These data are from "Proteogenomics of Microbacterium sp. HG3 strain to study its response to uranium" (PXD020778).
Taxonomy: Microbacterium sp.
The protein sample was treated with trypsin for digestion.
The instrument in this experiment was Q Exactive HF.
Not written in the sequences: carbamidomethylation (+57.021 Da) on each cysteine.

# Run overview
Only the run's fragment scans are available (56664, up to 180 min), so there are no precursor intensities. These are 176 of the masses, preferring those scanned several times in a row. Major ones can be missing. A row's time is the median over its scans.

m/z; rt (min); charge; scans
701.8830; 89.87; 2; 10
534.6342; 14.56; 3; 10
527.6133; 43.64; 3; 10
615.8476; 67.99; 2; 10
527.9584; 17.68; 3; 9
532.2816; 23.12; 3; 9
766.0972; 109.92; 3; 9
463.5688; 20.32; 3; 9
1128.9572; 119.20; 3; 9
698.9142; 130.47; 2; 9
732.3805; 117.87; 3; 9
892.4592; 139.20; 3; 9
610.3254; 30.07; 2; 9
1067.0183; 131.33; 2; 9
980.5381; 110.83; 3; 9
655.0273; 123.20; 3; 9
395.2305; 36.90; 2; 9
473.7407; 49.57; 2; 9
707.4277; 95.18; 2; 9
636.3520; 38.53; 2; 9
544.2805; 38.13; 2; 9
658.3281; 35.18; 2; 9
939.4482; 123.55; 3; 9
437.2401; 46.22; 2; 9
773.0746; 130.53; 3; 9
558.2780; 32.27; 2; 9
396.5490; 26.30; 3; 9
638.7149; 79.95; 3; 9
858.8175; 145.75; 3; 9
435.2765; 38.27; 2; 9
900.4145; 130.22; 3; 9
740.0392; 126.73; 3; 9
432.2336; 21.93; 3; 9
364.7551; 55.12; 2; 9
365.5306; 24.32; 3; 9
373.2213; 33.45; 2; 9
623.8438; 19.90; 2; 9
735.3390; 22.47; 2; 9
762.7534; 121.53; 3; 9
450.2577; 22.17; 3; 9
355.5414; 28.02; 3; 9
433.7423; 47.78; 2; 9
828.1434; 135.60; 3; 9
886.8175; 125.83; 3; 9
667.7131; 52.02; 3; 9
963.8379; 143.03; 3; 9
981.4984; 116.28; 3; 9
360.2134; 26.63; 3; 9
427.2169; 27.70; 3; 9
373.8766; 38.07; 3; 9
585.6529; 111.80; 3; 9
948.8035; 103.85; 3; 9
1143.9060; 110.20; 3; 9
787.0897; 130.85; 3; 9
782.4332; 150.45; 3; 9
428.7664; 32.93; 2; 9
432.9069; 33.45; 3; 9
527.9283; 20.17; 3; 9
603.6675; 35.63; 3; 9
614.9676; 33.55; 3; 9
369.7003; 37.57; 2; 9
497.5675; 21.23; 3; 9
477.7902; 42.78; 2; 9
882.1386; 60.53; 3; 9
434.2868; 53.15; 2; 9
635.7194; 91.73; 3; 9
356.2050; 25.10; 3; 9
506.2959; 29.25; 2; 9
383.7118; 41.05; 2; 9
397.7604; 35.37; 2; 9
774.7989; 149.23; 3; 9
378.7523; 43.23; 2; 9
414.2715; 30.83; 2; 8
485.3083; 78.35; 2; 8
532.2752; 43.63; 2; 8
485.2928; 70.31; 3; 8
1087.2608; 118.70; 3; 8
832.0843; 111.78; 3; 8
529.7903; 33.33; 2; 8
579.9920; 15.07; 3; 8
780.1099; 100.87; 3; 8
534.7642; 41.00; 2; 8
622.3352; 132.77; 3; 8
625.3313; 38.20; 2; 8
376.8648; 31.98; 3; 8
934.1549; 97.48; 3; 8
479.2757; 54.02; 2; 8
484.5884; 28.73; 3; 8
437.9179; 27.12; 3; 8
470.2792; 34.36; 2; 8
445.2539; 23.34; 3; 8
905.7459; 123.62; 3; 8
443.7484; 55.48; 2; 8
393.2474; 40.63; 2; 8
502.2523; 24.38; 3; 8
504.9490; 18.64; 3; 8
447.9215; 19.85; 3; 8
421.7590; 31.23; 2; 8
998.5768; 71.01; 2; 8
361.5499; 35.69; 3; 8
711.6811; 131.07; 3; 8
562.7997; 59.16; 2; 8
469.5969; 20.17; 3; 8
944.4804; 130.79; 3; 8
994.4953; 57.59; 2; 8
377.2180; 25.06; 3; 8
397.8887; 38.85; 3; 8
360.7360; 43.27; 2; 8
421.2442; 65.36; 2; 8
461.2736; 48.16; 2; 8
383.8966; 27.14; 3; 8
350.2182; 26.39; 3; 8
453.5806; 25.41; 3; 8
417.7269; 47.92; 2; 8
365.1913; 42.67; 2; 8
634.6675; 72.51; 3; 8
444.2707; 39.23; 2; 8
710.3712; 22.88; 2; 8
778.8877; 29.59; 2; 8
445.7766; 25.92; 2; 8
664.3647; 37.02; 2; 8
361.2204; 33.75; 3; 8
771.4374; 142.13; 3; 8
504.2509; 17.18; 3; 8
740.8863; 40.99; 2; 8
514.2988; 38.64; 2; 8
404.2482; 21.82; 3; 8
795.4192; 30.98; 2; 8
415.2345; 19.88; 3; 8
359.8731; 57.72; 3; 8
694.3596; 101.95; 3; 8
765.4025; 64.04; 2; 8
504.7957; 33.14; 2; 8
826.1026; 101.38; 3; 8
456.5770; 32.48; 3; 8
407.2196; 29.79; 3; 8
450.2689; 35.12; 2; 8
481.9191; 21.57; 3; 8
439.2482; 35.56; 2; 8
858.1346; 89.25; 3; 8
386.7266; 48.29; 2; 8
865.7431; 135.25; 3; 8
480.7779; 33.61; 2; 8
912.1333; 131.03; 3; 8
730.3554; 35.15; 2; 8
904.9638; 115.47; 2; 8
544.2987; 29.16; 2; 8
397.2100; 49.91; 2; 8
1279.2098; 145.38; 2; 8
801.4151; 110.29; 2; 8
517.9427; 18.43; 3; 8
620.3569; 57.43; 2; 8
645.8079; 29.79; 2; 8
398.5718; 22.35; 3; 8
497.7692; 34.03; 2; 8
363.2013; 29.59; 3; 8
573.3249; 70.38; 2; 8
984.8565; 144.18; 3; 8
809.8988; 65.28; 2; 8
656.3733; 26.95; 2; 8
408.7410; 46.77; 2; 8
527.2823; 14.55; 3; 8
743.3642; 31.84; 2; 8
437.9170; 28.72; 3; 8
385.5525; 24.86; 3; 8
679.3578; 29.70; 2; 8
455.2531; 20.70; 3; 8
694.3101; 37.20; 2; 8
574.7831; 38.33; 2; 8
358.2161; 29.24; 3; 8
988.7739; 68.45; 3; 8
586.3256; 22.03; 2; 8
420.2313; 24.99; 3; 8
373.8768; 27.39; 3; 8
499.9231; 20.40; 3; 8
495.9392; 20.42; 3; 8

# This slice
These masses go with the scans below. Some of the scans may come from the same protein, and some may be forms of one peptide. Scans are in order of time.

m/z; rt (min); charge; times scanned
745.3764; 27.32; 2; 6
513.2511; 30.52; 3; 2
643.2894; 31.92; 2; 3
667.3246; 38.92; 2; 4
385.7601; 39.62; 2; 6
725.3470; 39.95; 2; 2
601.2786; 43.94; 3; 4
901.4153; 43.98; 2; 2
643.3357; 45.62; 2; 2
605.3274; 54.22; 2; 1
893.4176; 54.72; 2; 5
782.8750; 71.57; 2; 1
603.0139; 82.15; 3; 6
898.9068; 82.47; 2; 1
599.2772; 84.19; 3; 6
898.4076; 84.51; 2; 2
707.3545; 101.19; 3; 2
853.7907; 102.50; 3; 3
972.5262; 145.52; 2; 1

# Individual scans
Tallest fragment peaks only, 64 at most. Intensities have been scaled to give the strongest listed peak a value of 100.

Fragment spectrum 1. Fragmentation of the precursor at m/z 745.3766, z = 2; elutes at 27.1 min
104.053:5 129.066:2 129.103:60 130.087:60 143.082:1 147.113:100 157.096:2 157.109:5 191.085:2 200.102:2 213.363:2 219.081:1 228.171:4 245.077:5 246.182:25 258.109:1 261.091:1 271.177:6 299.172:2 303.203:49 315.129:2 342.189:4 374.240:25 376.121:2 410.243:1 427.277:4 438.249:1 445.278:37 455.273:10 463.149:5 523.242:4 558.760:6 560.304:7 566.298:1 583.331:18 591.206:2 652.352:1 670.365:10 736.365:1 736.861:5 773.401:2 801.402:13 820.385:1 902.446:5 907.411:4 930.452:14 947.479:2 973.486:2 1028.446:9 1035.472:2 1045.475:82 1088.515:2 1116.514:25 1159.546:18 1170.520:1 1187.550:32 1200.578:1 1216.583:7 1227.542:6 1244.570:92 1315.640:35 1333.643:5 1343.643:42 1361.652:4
Peptide call: RGQIQSMEDAAGVK
How sure: confident
Peak identities: y1 +K (147.113); y2 +V (246.182); y3 +G (303.203); y4 +A (374.240); y5 +A (445.278); y6 +D (560.304); y8 +ME (820.385); y10 +QS (1035.472); y13 +GQI (1333.643); b3 +RGQ (342.189); b4 +I (455.273); b5 +Q (583.331); b6 +S (670.365); b7 +M (801.402); b8 +E (930.452); b9 +D (1045.475); b9(2+) (523.242); b10 +A (1116.514); b10(2+) (558.760); b11 +A (1187.550); b12 +G (1244.570); b13 +V (1343.643); y1-H2O (129.103); y1-NH3 (130.087); y2-H2O (228.171); y13-H2O (1315.640); b4-NH3 (438.249); b6-H2O (652.352); b9-NH3 (1028.446); b11-NH3 (1170.520); b12-NH3 (1227.542); a4 (427.277); a10 (1088.515); a12 (1216.583); precursor-H2O(2+) (736.365); precursor-NH3(2+) (736.861); int(AG) (129.066); int(AA) (143.082); int(GV) (157.096); int(SM-CO) (191.085); int(AAG) (200.102); int(SM) (219.081); int(ED) (245.077); int(DAA) (258.109); int(ME) (261.091); int(GQI) (299.172); int(DAAG) (315.129); int(MED) (376.121); int(SMED) (463.149); immonium M (104.053)

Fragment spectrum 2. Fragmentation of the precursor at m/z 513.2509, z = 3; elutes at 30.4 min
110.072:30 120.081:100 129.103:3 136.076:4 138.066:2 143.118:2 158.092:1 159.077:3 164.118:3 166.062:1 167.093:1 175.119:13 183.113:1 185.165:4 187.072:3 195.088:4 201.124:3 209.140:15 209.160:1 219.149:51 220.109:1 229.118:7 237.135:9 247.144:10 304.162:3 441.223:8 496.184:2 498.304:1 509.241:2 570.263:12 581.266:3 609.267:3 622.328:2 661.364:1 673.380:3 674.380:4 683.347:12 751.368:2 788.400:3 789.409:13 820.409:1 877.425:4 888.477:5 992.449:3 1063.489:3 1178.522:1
Peptide call: FVIDADGHIEHER
How sure: likely
Close rivals: FVLDADGHIEHER (unlikely)
These differ only by I and L, which have the same mass.
Peak identities under the best match: y1 +R (175.119); y2 +E (304.162); y3 +H (441.223); y4 +E (570.263); y5 +I (683.347); y6 +H (820.409); y7 +G (877.425); y8 +D (992.449); y9 +A (1063.489); y10 +D (1178.522); b2 +FV (247.144); y1-NH3 (158.092); a2 (219.149); int(DA-CO) (159.077); int(GH-CO) (167.093); int(DA) (187.072); int(GH) (195.088); int(ID-CO) (201.124); int(ID) (229.118); immonium H (110.072); immonium F (120.081)

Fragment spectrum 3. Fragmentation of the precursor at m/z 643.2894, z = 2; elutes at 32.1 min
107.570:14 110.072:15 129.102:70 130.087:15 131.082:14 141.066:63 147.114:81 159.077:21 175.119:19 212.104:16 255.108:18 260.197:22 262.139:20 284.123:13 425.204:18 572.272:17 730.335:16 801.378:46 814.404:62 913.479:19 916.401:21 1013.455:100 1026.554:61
Peptide call: GTNPDASAFYDK
How sure: confident
Peak identities: y1 +K (147.114); y2 +D (262.139); y3 +Y (425.204); y4 +F (572.272); y6 +SA (730.335); y7 +A (801.378); y8 +D (916.401); y9 +P (1013.455); b2 +GT (159.077); y1-H2O (129.102); y1-NH3 (130.087); b2-H2O (141.066); b3-H2O (255.108); a2 (131.082); int(NP) (212.104); int(PDA) (284.123)

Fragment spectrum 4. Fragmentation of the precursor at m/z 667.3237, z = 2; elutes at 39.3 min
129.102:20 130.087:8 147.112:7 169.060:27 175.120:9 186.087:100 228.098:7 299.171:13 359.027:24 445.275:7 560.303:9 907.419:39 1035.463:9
Relative to scan 1, the neutral mass is about 156.11 Da lighter. Shared peaks include that scan's y1, y5 and y6. Moved by the same mass: scan 1's b3 to 186.087 (b2 here), b4 to 299.171 (b3 here).
Peptide call: GQIQSMEDAAGVK
How sure: confident
Peak identities: y1 +K (147.112); y5 (445.275); y6 +D (560.303); y9 +SME (907.419); b2 +GQ (186.087); b3 +I (299.171); y1-H2O (129.102); y1-NH3 (130.087); b2-NH3 (169.060)

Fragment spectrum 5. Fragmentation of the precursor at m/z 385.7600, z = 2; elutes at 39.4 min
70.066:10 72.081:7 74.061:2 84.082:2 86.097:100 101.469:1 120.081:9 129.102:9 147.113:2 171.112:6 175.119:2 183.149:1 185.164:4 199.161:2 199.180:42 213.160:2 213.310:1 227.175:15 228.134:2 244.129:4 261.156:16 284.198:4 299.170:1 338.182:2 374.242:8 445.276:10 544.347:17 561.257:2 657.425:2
Peptide call: ILVANLK
How sure: likely
Close rivals: ILVALNK (unlikely)
Two adjacent residues could be the other way round.
Peak identities under the best match: y1 +K (147.113); y3 +NL (374.242); y4 +A (445.276); y5 +V (544.347); y6 +L (657.425); b2 +IL (227.175); y1-H2O (129.102); a2 (199.180); int(VA) (171.112); int(LV-CO) (185.164); int(LV) (213.160); int(NL) (228.134); int(LVA) (284.198); int(ANL) (299.170); immonium V (72.081); immonium K-NH3 (84.082); immonium L/I (86.097)

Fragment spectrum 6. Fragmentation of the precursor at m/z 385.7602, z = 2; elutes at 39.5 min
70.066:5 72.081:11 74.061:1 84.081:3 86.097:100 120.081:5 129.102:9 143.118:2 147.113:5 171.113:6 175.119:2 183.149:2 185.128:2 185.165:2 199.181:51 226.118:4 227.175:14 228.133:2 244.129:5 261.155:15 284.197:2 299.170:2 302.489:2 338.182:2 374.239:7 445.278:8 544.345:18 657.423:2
Peptide call: ILVANLK
How sure: likely
Close rivals: ILVALNK (unlikely)
Two adjacent residues could be the other way round.
Peak identities under the best match: y1 +K (147.113); y3 +NL (374.239); y4 +A (445.278); y5 +V (544.345); y6 +L (657.423); b2 +IL (227.175); y1-H2O (129.102); a2 (199.181); int(VA-CO) (143.118); int(VA) (171.113); int(NL) (228.133); int(LVA) (284.197); int(ANL) (299.170); immonium V (72.081); immonium K-NH3 (84.081); immonium L/I (86.097)

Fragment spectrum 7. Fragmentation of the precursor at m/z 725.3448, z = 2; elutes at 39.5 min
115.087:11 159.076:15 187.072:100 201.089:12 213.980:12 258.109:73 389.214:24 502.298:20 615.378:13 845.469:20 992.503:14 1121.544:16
Peptide call: DAAAEM[Oxidation]TELLNQK
How sure: probable
Peak identities: y3 +NQK (389.214); y4 +L (502.298); y5 +L (615.378); y7 +TE (845.469); y8 +M[Oxidation] (992.503); y9 +E (1121.544); b2 +DA (187.072); b3 +A (258.109); a2 (159.076); int(AE) (201.089)

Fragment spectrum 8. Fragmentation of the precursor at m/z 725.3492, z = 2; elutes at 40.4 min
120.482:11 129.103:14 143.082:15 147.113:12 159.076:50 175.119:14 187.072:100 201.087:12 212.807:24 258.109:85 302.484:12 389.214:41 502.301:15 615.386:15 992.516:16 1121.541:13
The same precursor as scan 7. Recurring here: scan 7's b2, b3, y3, y4, y5, y8 and y9.
Peptide call: DAAAEM[Oxidation]TELLNQK
How sure: confident
Peak identities: y1 +K (147.113); y3 +NQ (389.214); y4 +L (502.301); y5 +L (615.386); y8 +M[Oxidation]TE (992.516); y9 +E (1121.541); b2 +DA (187.072); b3 +A (258.109); y1-H2O (129.103); a2 (159.076); int(AA) (143.082); int(AE) (201.087)

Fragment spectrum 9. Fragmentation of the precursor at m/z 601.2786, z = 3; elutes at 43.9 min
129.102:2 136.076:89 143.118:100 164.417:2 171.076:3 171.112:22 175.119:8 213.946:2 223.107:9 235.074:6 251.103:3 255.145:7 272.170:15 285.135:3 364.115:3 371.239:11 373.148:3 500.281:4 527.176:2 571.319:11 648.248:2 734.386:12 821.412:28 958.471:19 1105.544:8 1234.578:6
Peptide call: AVYSM[Oxidation]EFHSYAEVPR
How sure: confident
Peak identities: y1 +R (175.119); y2 +P (272.170); y3 +V (371.239); y4 +E (500.281); y5 +A (571.319); y6 +Y (734.386); y7 +S (821.412); y8 +H (958.471); y9 +F (1105.544); y10 +E (1234.578); b2 +AV (171.112); y2-NH3 (255.145); a2 (143.118); int(YS-CO) (223.107); int(SM[Oxidation]) (235.074); int(YS) (251.103); int(FH) (285.135); int(SM[Oxidation]E) (364.115); int(YSM[Oxidation]E) (527.176); immonium Y (136.076)

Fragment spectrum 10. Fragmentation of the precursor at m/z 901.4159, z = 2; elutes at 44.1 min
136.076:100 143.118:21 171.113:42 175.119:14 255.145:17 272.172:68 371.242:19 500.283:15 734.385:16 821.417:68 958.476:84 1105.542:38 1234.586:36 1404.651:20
Same neutral mass as scan 9, in a different charge state and at about the same time. Shared peaks include that scan's y2, y3, y4, y6, y7, y8, y9 and y10.
Peptide call: AVYSM[Oxidation]EFHSYAEVPR
How sure: confident
Peak identities: y1 +R (175.119); y2 +P (272.172); y3 +V (371.242); y4 +E (500.283); y6 +YA (734.385); y7 +S (821.417); y8 +H (958.476); y9 +F (1105.542); y10 +E (1234.586); b2 +AV (171.113); y2-NH3 (255.145); y12-CH4SO (1404.651); a2 (143.118); immonium Y (136.076)

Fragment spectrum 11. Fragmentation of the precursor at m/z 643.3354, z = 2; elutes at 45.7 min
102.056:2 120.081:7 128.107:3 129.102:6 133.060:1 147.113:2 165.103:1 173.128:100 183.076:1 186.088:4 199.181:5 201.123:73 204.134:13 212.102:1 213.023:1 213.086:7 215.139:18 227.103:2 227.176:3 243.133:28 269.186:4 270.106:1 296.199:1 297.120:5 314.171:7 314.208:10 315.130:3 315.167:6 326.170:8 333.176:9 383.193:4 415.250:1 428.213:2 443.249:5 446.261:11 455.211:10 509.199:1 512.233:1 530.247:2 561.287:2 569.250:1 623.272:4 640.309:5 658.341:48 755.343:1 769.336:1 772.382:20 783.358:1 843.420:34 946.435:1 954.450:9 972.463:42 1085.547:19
Peptide call: SLIEANPDLEGK
How sure: confident
Peak identities: y1 +K (147.113); y2 +G (204.134); y3 +E (333.176); y4 +L (446.261); y5 +D (561.287); y6 +P (658.341); y7 +N (772.382); y8 +A (843.420); y9 +E (972.463); y10 +I (1085.547); b2 +SL (201.123); b3 +I (314.208); b4 +E (443.249); y1-H2O (129.102); y3-H2O (315.167); y9-H2O (954.450); b3-H2O (296.199); a2 (173.128); int(AN) (186.088); int(LI-CO) (199.181); int(NP) (212.102); int(PD) (213.086); int(IE-CO) (215.139); int(LI) (227.176); int(IE) (243.133); int(EAN-H2O) (297.120); int(IEA) (314.171); int(EAN) (315.130); int(PDL) (326.170); int(IEAN) (428.213); int(PDLE) (455.211); int(PDLEG) (512.233); immonium E (102.056)

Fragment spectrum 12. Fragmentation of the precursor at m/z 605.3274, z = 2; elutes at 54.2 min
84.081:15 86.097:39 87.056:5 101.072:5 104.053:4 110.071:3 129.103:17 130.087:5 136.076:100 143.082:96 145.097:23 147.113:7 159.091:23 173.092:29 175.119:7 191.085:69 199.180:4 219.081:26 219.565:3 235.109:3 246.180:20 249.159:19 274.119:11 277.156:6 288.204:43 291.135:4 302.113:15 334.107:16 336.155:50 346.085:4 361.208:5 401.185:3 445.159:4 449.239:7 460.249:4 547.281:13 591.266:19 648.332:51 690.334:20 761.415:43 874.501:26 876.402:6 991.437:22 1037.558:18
Peptide call: TAYLITSGDLR
How sure: likely
Close rivals: TAYIITSGDLR (unlikely)
These differ only by I and L, which have the same mass.
Peak identities under the best match: y1 +R (175.119); y2 +L (288.204); y4 +GD (460.249); y5 +S (547.281); y6 +T (648.332); y7 +I (761.415); y8 +L (874.501); y9 +Y (1037.558); b2 +TA (173.092); b3 +Y (336.155); b4 +L (449.239); a2 (145.097); int(AY) (235.109); int(YL-CO) (249.159); int(YL) (277.156); immonium L/I (86.097); immonium Y (136.076)
Further peaks fit a co-eluting peptide: SMDWVDDDVK, 2+, precursor 605.26. Ions: y1 (147.113); b2 (219.081); y2 (246.180); b3 (334.107); y3 (361.208); y5 (591.266); y6 (690.334); y8 (991.437)

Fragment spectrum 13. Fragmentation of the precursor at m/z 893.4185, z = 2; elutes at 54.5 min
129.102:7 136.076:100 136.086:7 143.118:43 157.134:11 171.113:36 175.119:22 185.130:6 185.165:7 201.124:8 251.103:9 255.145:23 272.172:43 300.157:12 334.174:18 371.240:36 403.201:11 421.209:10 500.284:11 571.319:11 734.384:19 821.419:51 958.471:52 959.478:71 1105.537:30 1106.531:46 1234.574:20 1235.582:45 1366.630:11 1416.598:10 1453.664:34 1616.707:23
Relative to scan 9, this peptide measures about 15.99 Da lighter. Shared peaks include scan 9's y3, y4, y5, y6, y7, y8, y9 and y10.
Peptide call: AVYSMEFHSYAEVPR
How sure: confident
Peak identities: y1 +R (175.119); y2 +P (272.172); y3 +V (371.240); y4 +E (500.284); y5 +A (571.319); y6 +Y (734.384); y7 +S (821.419); y8 +H (958.471); y9 +F (1105.537); y10 +E (1234.574); b2 +AV (171.113); b3 +Y (334.174); b4 +S (421.209); y2-NH3 (255.145); b4-H2O (403.201); a2 (143.118); int(YS) (251.103); int(AEV) (300.157); immonium Y (136.076)

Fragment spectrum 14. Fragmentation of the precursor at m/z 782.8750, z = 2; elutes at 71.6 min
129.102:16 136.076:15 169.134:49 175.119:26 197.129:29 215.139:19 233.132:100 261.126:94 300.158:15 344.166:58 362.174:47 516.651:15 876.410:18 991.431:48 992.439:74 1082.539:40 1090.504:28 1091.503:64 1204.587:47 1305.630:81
Peptide call: M[Oxidation]LTLVDELSDQER
How sure: probable
Peak identities: y1 +R (175.119); y7 (876.410); y8 +D (991.431); y9 +V (1090.504); b2 +M[Oxidation]L (261.126); b3 +T (362.174); b2-CH4SO (197.129); b3-H2O (344.166); a2 (233.132); int(LT) (215.139)

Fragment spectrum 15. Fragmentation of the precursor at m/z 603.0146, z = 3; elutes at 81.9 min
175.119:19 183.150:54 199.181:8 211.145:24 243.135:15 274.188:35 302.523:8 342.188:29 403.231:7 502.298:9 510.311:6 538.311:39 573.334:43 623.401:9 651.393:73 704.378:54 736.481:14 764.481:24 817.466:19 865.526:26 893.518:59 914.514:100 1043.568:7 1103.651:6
Peptide call: RANPVLLEPLMAVEVR
How sure: confident
Peak identities: y1 +R (175.119); y2 +V (274.188); y3 +E (403.231); y4 +V (502.298); y5 +A (573.334); y6 +M (704.378); y7 +L (817.466); y8 +P (914.514); b3 +RAN (342.188); b5 +PV (538.311); b6 +L (651.393); b7 +L (764.481); b8 +E (893.518); b10 +PL (1103.651); a6 (623.401); a7 (736.481); a8 (865.526); int(PL-CO) (183.150); int(PL) (211.145); int(LE) (243.135)

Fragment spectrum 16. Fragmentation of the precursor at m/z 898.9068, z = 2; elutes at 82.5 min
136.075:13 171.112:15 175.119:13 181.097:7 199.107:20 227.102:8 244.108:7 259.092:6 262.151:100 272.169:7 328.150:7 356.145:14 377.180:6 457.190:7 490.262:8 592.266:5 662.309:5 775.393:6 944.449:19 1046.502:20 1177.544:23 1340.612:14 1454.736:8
Peptide call: TPEEYMGDVIGDLN[Deamidated]SR
How sure: confident
Peak identities: y1 +R (175.119); y2 +S (262.151); y3 +N[Deamidated] (377.180); y4 +L (490.262); y6 +GD (662.309); y7 +I (775.393); y10 +GDV (1046.502); y11 +M (1177.544); y12 +Y (1340.612); b2 +TP (199.107); b3 +E (328.150); b4 +E (457.190); b2-H2O (181.097); a2 (171.112); int(PE) (227.102); int(EE) (259.092); int(PEE) (356.145); immonium Y (136.075)

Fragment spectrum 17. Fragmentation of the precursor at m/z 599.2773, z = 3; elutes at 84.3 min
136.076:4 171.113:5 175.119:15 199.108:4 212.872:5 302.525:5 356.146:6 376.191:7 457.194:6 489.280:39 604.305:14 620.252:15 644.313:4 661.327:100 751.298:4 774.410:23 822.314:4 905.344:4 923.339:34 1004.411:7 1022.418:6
Against scan 16, this peptide measures about 0.99 Da lighter. Shared peaks include that scan's b2, b4 and y1. Moved by the same mass: scan 16's y3 to 376.191, y4 to 489.280, y6 to 661.327, y7 to 774.410.
Peptide call: TPEEYMGDVIGDLNSR
How sure: confident
Peak identities: y1 +R (175.119); y3 +NS (376.191); y4 +L (489.280); y5 +D (604.305); y6 +G (661.327); y7 +I (774.410); b2 +TP (199.108); b4 +EE (457.194); b5 +Y (620.252); b6 +M (751.298); b8 +GD (923.339); b9 +V (1022.418); b8-H2O (905.344); b9-H2O (1004.411); a2 (171.113); int(PEE) (356.146); immonium Y (136.076)

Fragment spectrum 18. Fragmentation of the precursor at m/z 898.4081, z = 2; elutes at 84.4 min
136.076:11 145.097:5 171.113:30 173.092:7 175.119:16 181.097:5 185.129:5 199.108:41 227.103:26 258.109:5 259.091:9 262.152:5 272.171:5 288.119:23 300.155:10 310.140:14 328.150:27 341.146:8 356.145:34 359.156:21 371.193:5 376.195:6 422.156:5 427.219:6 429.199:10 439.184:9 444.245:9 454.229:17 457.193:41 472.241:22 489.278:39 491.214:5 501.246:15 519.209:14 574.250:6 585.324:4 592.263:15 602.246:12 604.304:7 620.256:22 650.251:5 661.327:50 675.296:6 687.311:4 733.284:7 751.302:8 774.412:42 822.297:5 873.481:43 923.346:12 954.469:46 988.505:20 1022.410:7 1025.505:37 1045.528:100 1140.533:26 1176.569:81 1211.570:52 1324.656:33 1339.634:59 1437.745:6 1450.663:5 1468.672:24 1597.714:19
Same neutral mass as scan 17, in a different charge state and at about the same time. Recurring here: that scan's b8, b9, y1, y3, y4, y5, y6 and y7.
Peptide call: TPEEYMGDVIGDLNSR
How sure: confident
Peak identities: y1 +R (175.119); y2 +S (262.152); y3 +N (376.195); y4 +L (489.278); y5 +D (604.304); y6 +G (661.327); y7 +I (774.412); y8 +V (873.481); y9 +D (988.505); y10 +G (1045.528); y11 +M (1176.569); y12 +Y (1339.634); y13 +E (1468.672); y14 +E (1597.714); b2 +TP (199.108); b3 +E (328.150); b4 +E (457.193); b5 +Y (620.256); b6 +M (751.302); b8 +GD (923.346); b9 +V (1022.410); y13-H2O (1450.663); b2-H2O (181.097); b3-H2O (310.140); b4-H2O (439.184); b5-H2O (602.246); b6-H2O (733.284); a2 (171.113); a3 (300.155); a4 (429.199); a5 (592.263); int(PE) (227.103); int(EE) (259.091); int(PEE) (356.145); int(EEY) (422.156); int(PEEY) (519.209); int(PEEYM) (650.251); immonium Y (136.076)
Further peaks fit a co-eluting peptide: TADALIADAPGIADYYR, 2+, precursor 898.45. Ions: b2 (173.092); b3 (288.119); b4 (359.156); b5 (472.241); y3 (501.246); b6 (585.324); y5 (687.311); y8 (954.469); y9 (1025.505); y10 (1140.533); y11 (1211.570); y12 (1324.656); y13 (1437.745)

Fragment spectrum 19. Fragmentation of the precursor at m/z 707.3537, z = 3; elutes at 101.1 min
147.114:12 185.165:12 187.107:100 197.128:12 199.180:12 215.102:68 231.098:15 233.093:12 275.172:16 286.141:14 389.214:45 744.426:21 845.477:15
Peptide call: DVATATKDAAAEMTELLNQK
How sure: probable
Peak identities: y1 +K (147.114); y2 +Q (275.172); y3 +N (389.214); y6 +ELL (744.426); y7 +T (845.477); b2 +DV (215.102); b3 +A (286.141); a2 (187.107); int(TE) (231.098)

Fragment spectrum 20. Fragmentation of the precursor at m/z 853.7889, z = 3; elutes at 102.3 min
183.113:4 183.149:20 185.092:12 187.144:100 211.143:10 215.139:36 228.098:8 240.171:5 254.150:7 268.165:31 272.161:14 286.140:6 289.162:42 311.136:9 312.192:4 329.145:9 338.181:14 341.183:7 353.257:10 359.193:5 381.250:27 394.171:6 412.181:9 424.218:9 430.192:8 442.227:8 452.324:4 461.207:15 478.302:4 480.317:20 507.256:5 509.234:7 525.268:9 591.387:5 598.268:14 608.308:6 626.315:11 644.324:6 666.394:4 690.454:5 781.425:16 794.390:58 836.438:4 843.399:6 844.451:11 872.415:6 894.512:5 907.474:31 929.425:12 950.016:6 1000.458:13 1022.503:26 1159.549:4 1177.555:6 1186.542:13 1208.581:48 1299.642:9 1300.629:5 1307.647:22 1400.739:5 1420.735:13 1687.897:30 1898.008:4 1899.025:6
Peptide call: TLGSTTTPIPGLLVWDLPVHGDNR
How sure: confident
Peak identities: y2 +NR (289.162); y4 +GD (461.207); y5 +H (598.268); y7 +PV (794.390); y8 +L (907.474); y9 +D (1022.503); y10 +W (1208.581); y11 +V (1307.647); y12 +L (1420.735); y15 +PGL (1687.897); y15(2+) (844.451); y17 +PI (1898.008); b2 +TL (215.139); b3 +G (272.161); b4 +S (359.193); b3-H2O (254.150); b4-H2O (341.183); b5-H2O (442.227); b7-H2O (644.324); a2 (187.144); int(PI-CO) (183.149); int(PI) (211.143); int(IPG) (268.165); int(TPI) (312.192); int(IPGL) (381.250); int(PIPGL) (478.302); int(PGLLV) (480.317); int(PIPGLL) (591.387); int(PGLLVW) (666.394); y17 M+1 (1899.025)

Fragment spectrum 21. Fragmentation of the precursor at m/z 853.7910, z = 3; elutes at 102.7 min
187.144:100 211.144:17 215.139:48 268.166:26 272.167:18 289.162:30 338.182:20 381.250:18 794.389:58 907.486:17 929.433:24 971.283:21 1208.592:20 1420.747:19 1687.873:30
Same precursor as scan 20 and at about the same time. The peaks in common include that scan's b2, y2, y7, y8, y10, y12 and y15.
Peptide call: TLGSTTTPIPGLLVWDLPVHGDNR
How sure: probable
Peak identities: y2 +NR (289.162); y7 (794.389); y8 +L (907.486); y10 +WD (1208.592); y12 +LV (1420.747); y15 +PGL (1687.873); b2 +TL (215.139); a2 (187.144); int(PI) (211.144); int(IPG) (268.166); int(IPGL) (381.250)

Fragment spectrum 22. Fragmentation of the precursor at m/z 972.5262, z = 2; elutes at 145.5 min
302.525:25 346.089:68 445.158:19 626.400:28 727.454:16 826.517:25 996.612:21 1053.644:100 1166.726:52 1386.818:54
Peptide call: DDDVLGYLGGLVTPLLQR
How sure: confident
Peak identities: y5 (626.400); y6 +T (727.454); y7 +V (826.517); y10 +GGL (1053.644); y11 +L (1166.726); y13 +GY (1386.818); b3 +DDD (346.089); b4 +V (445.158)

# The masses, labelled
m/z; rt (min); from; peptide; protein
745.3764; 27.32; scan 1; RGQIQSMEDAAGVK; fusA
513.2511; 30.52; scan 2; FVIDADGHIEHER (I or L uncertain); pheA
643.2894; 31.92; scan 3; GTNPDASAFYDK; Sugar ABC transporter substrate-binding protein (A0AAJ6APM6)
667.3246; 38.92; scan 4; GQIQSMEDAAGVK; fusA
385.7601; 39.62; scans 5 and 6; ILVANLK (uncertain); -
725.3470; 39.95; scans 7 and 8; DAAAEM[Oxidation]TELLNQK; Sugar ABC transporter substrate-binding protein (A0AAJ6APM6)
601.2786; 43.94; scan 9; AVYSM[Oxidation]EFHSYAEVPR; fusA
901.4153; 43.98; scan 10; AVYSM[Oxidation]EFHSYAEVPR; fusA
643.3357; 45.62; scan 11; SLIEANPDLEGK; Sugar ABC transporter substrate-binding protein (A0AAJ6APM6)
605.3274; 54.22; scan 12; TAYLITSGDLR (I or L uncertain); fucI
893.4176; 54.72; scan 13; AVYSMEFHSYAEVPR; fusA
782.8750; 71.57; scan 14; M[Oxidation]LTLVDELSDQER; -
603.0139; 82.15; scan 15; RANPVLLEPLMAVEVR; fusA
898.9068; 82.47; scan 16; TPEEYMGDVIGDLN[Deamidated]SR; fusA
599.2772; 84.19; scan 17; TPEEYMGDVIGDLNSR; fusA
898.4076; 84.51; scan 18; TPEEYMGDVIGDLNSR; fusA
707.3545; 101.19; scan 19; DVATATKDAAAEMTELLNQK; Sugar ABC transporter substrate-binding protein (A0AAJ6APM6)
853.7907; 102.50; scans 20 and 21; TLGSTTTPIPGLLVWDLPVHGDNR; -
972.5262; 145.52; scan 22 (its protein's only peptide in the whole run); DDDVLGYLGGLVTPLLQR; Enoyl-CoA hydratase (A0A4Y4B3Q5) (rests on one peptide)

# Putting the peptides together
- Scans 1, 4, 9, 10, 13, 15, 16, 17 and 18: 5 peptides of Elongation factor G (fusA, A0A4Y4B0X9, Microbacterium maritypicum). These scans cover residues 606-651 and 677-691 of its 704 residues.
- Scans 3, 7, 8, 11 and 19: 4 peptides of Sugar ABC transporter substrate-binding protein (PWF71_03990, A0AAJ6APM6, Microbacterium maritypicum). These scans cover residues 45-56, 281-292 and 410-429 of its 429 residues.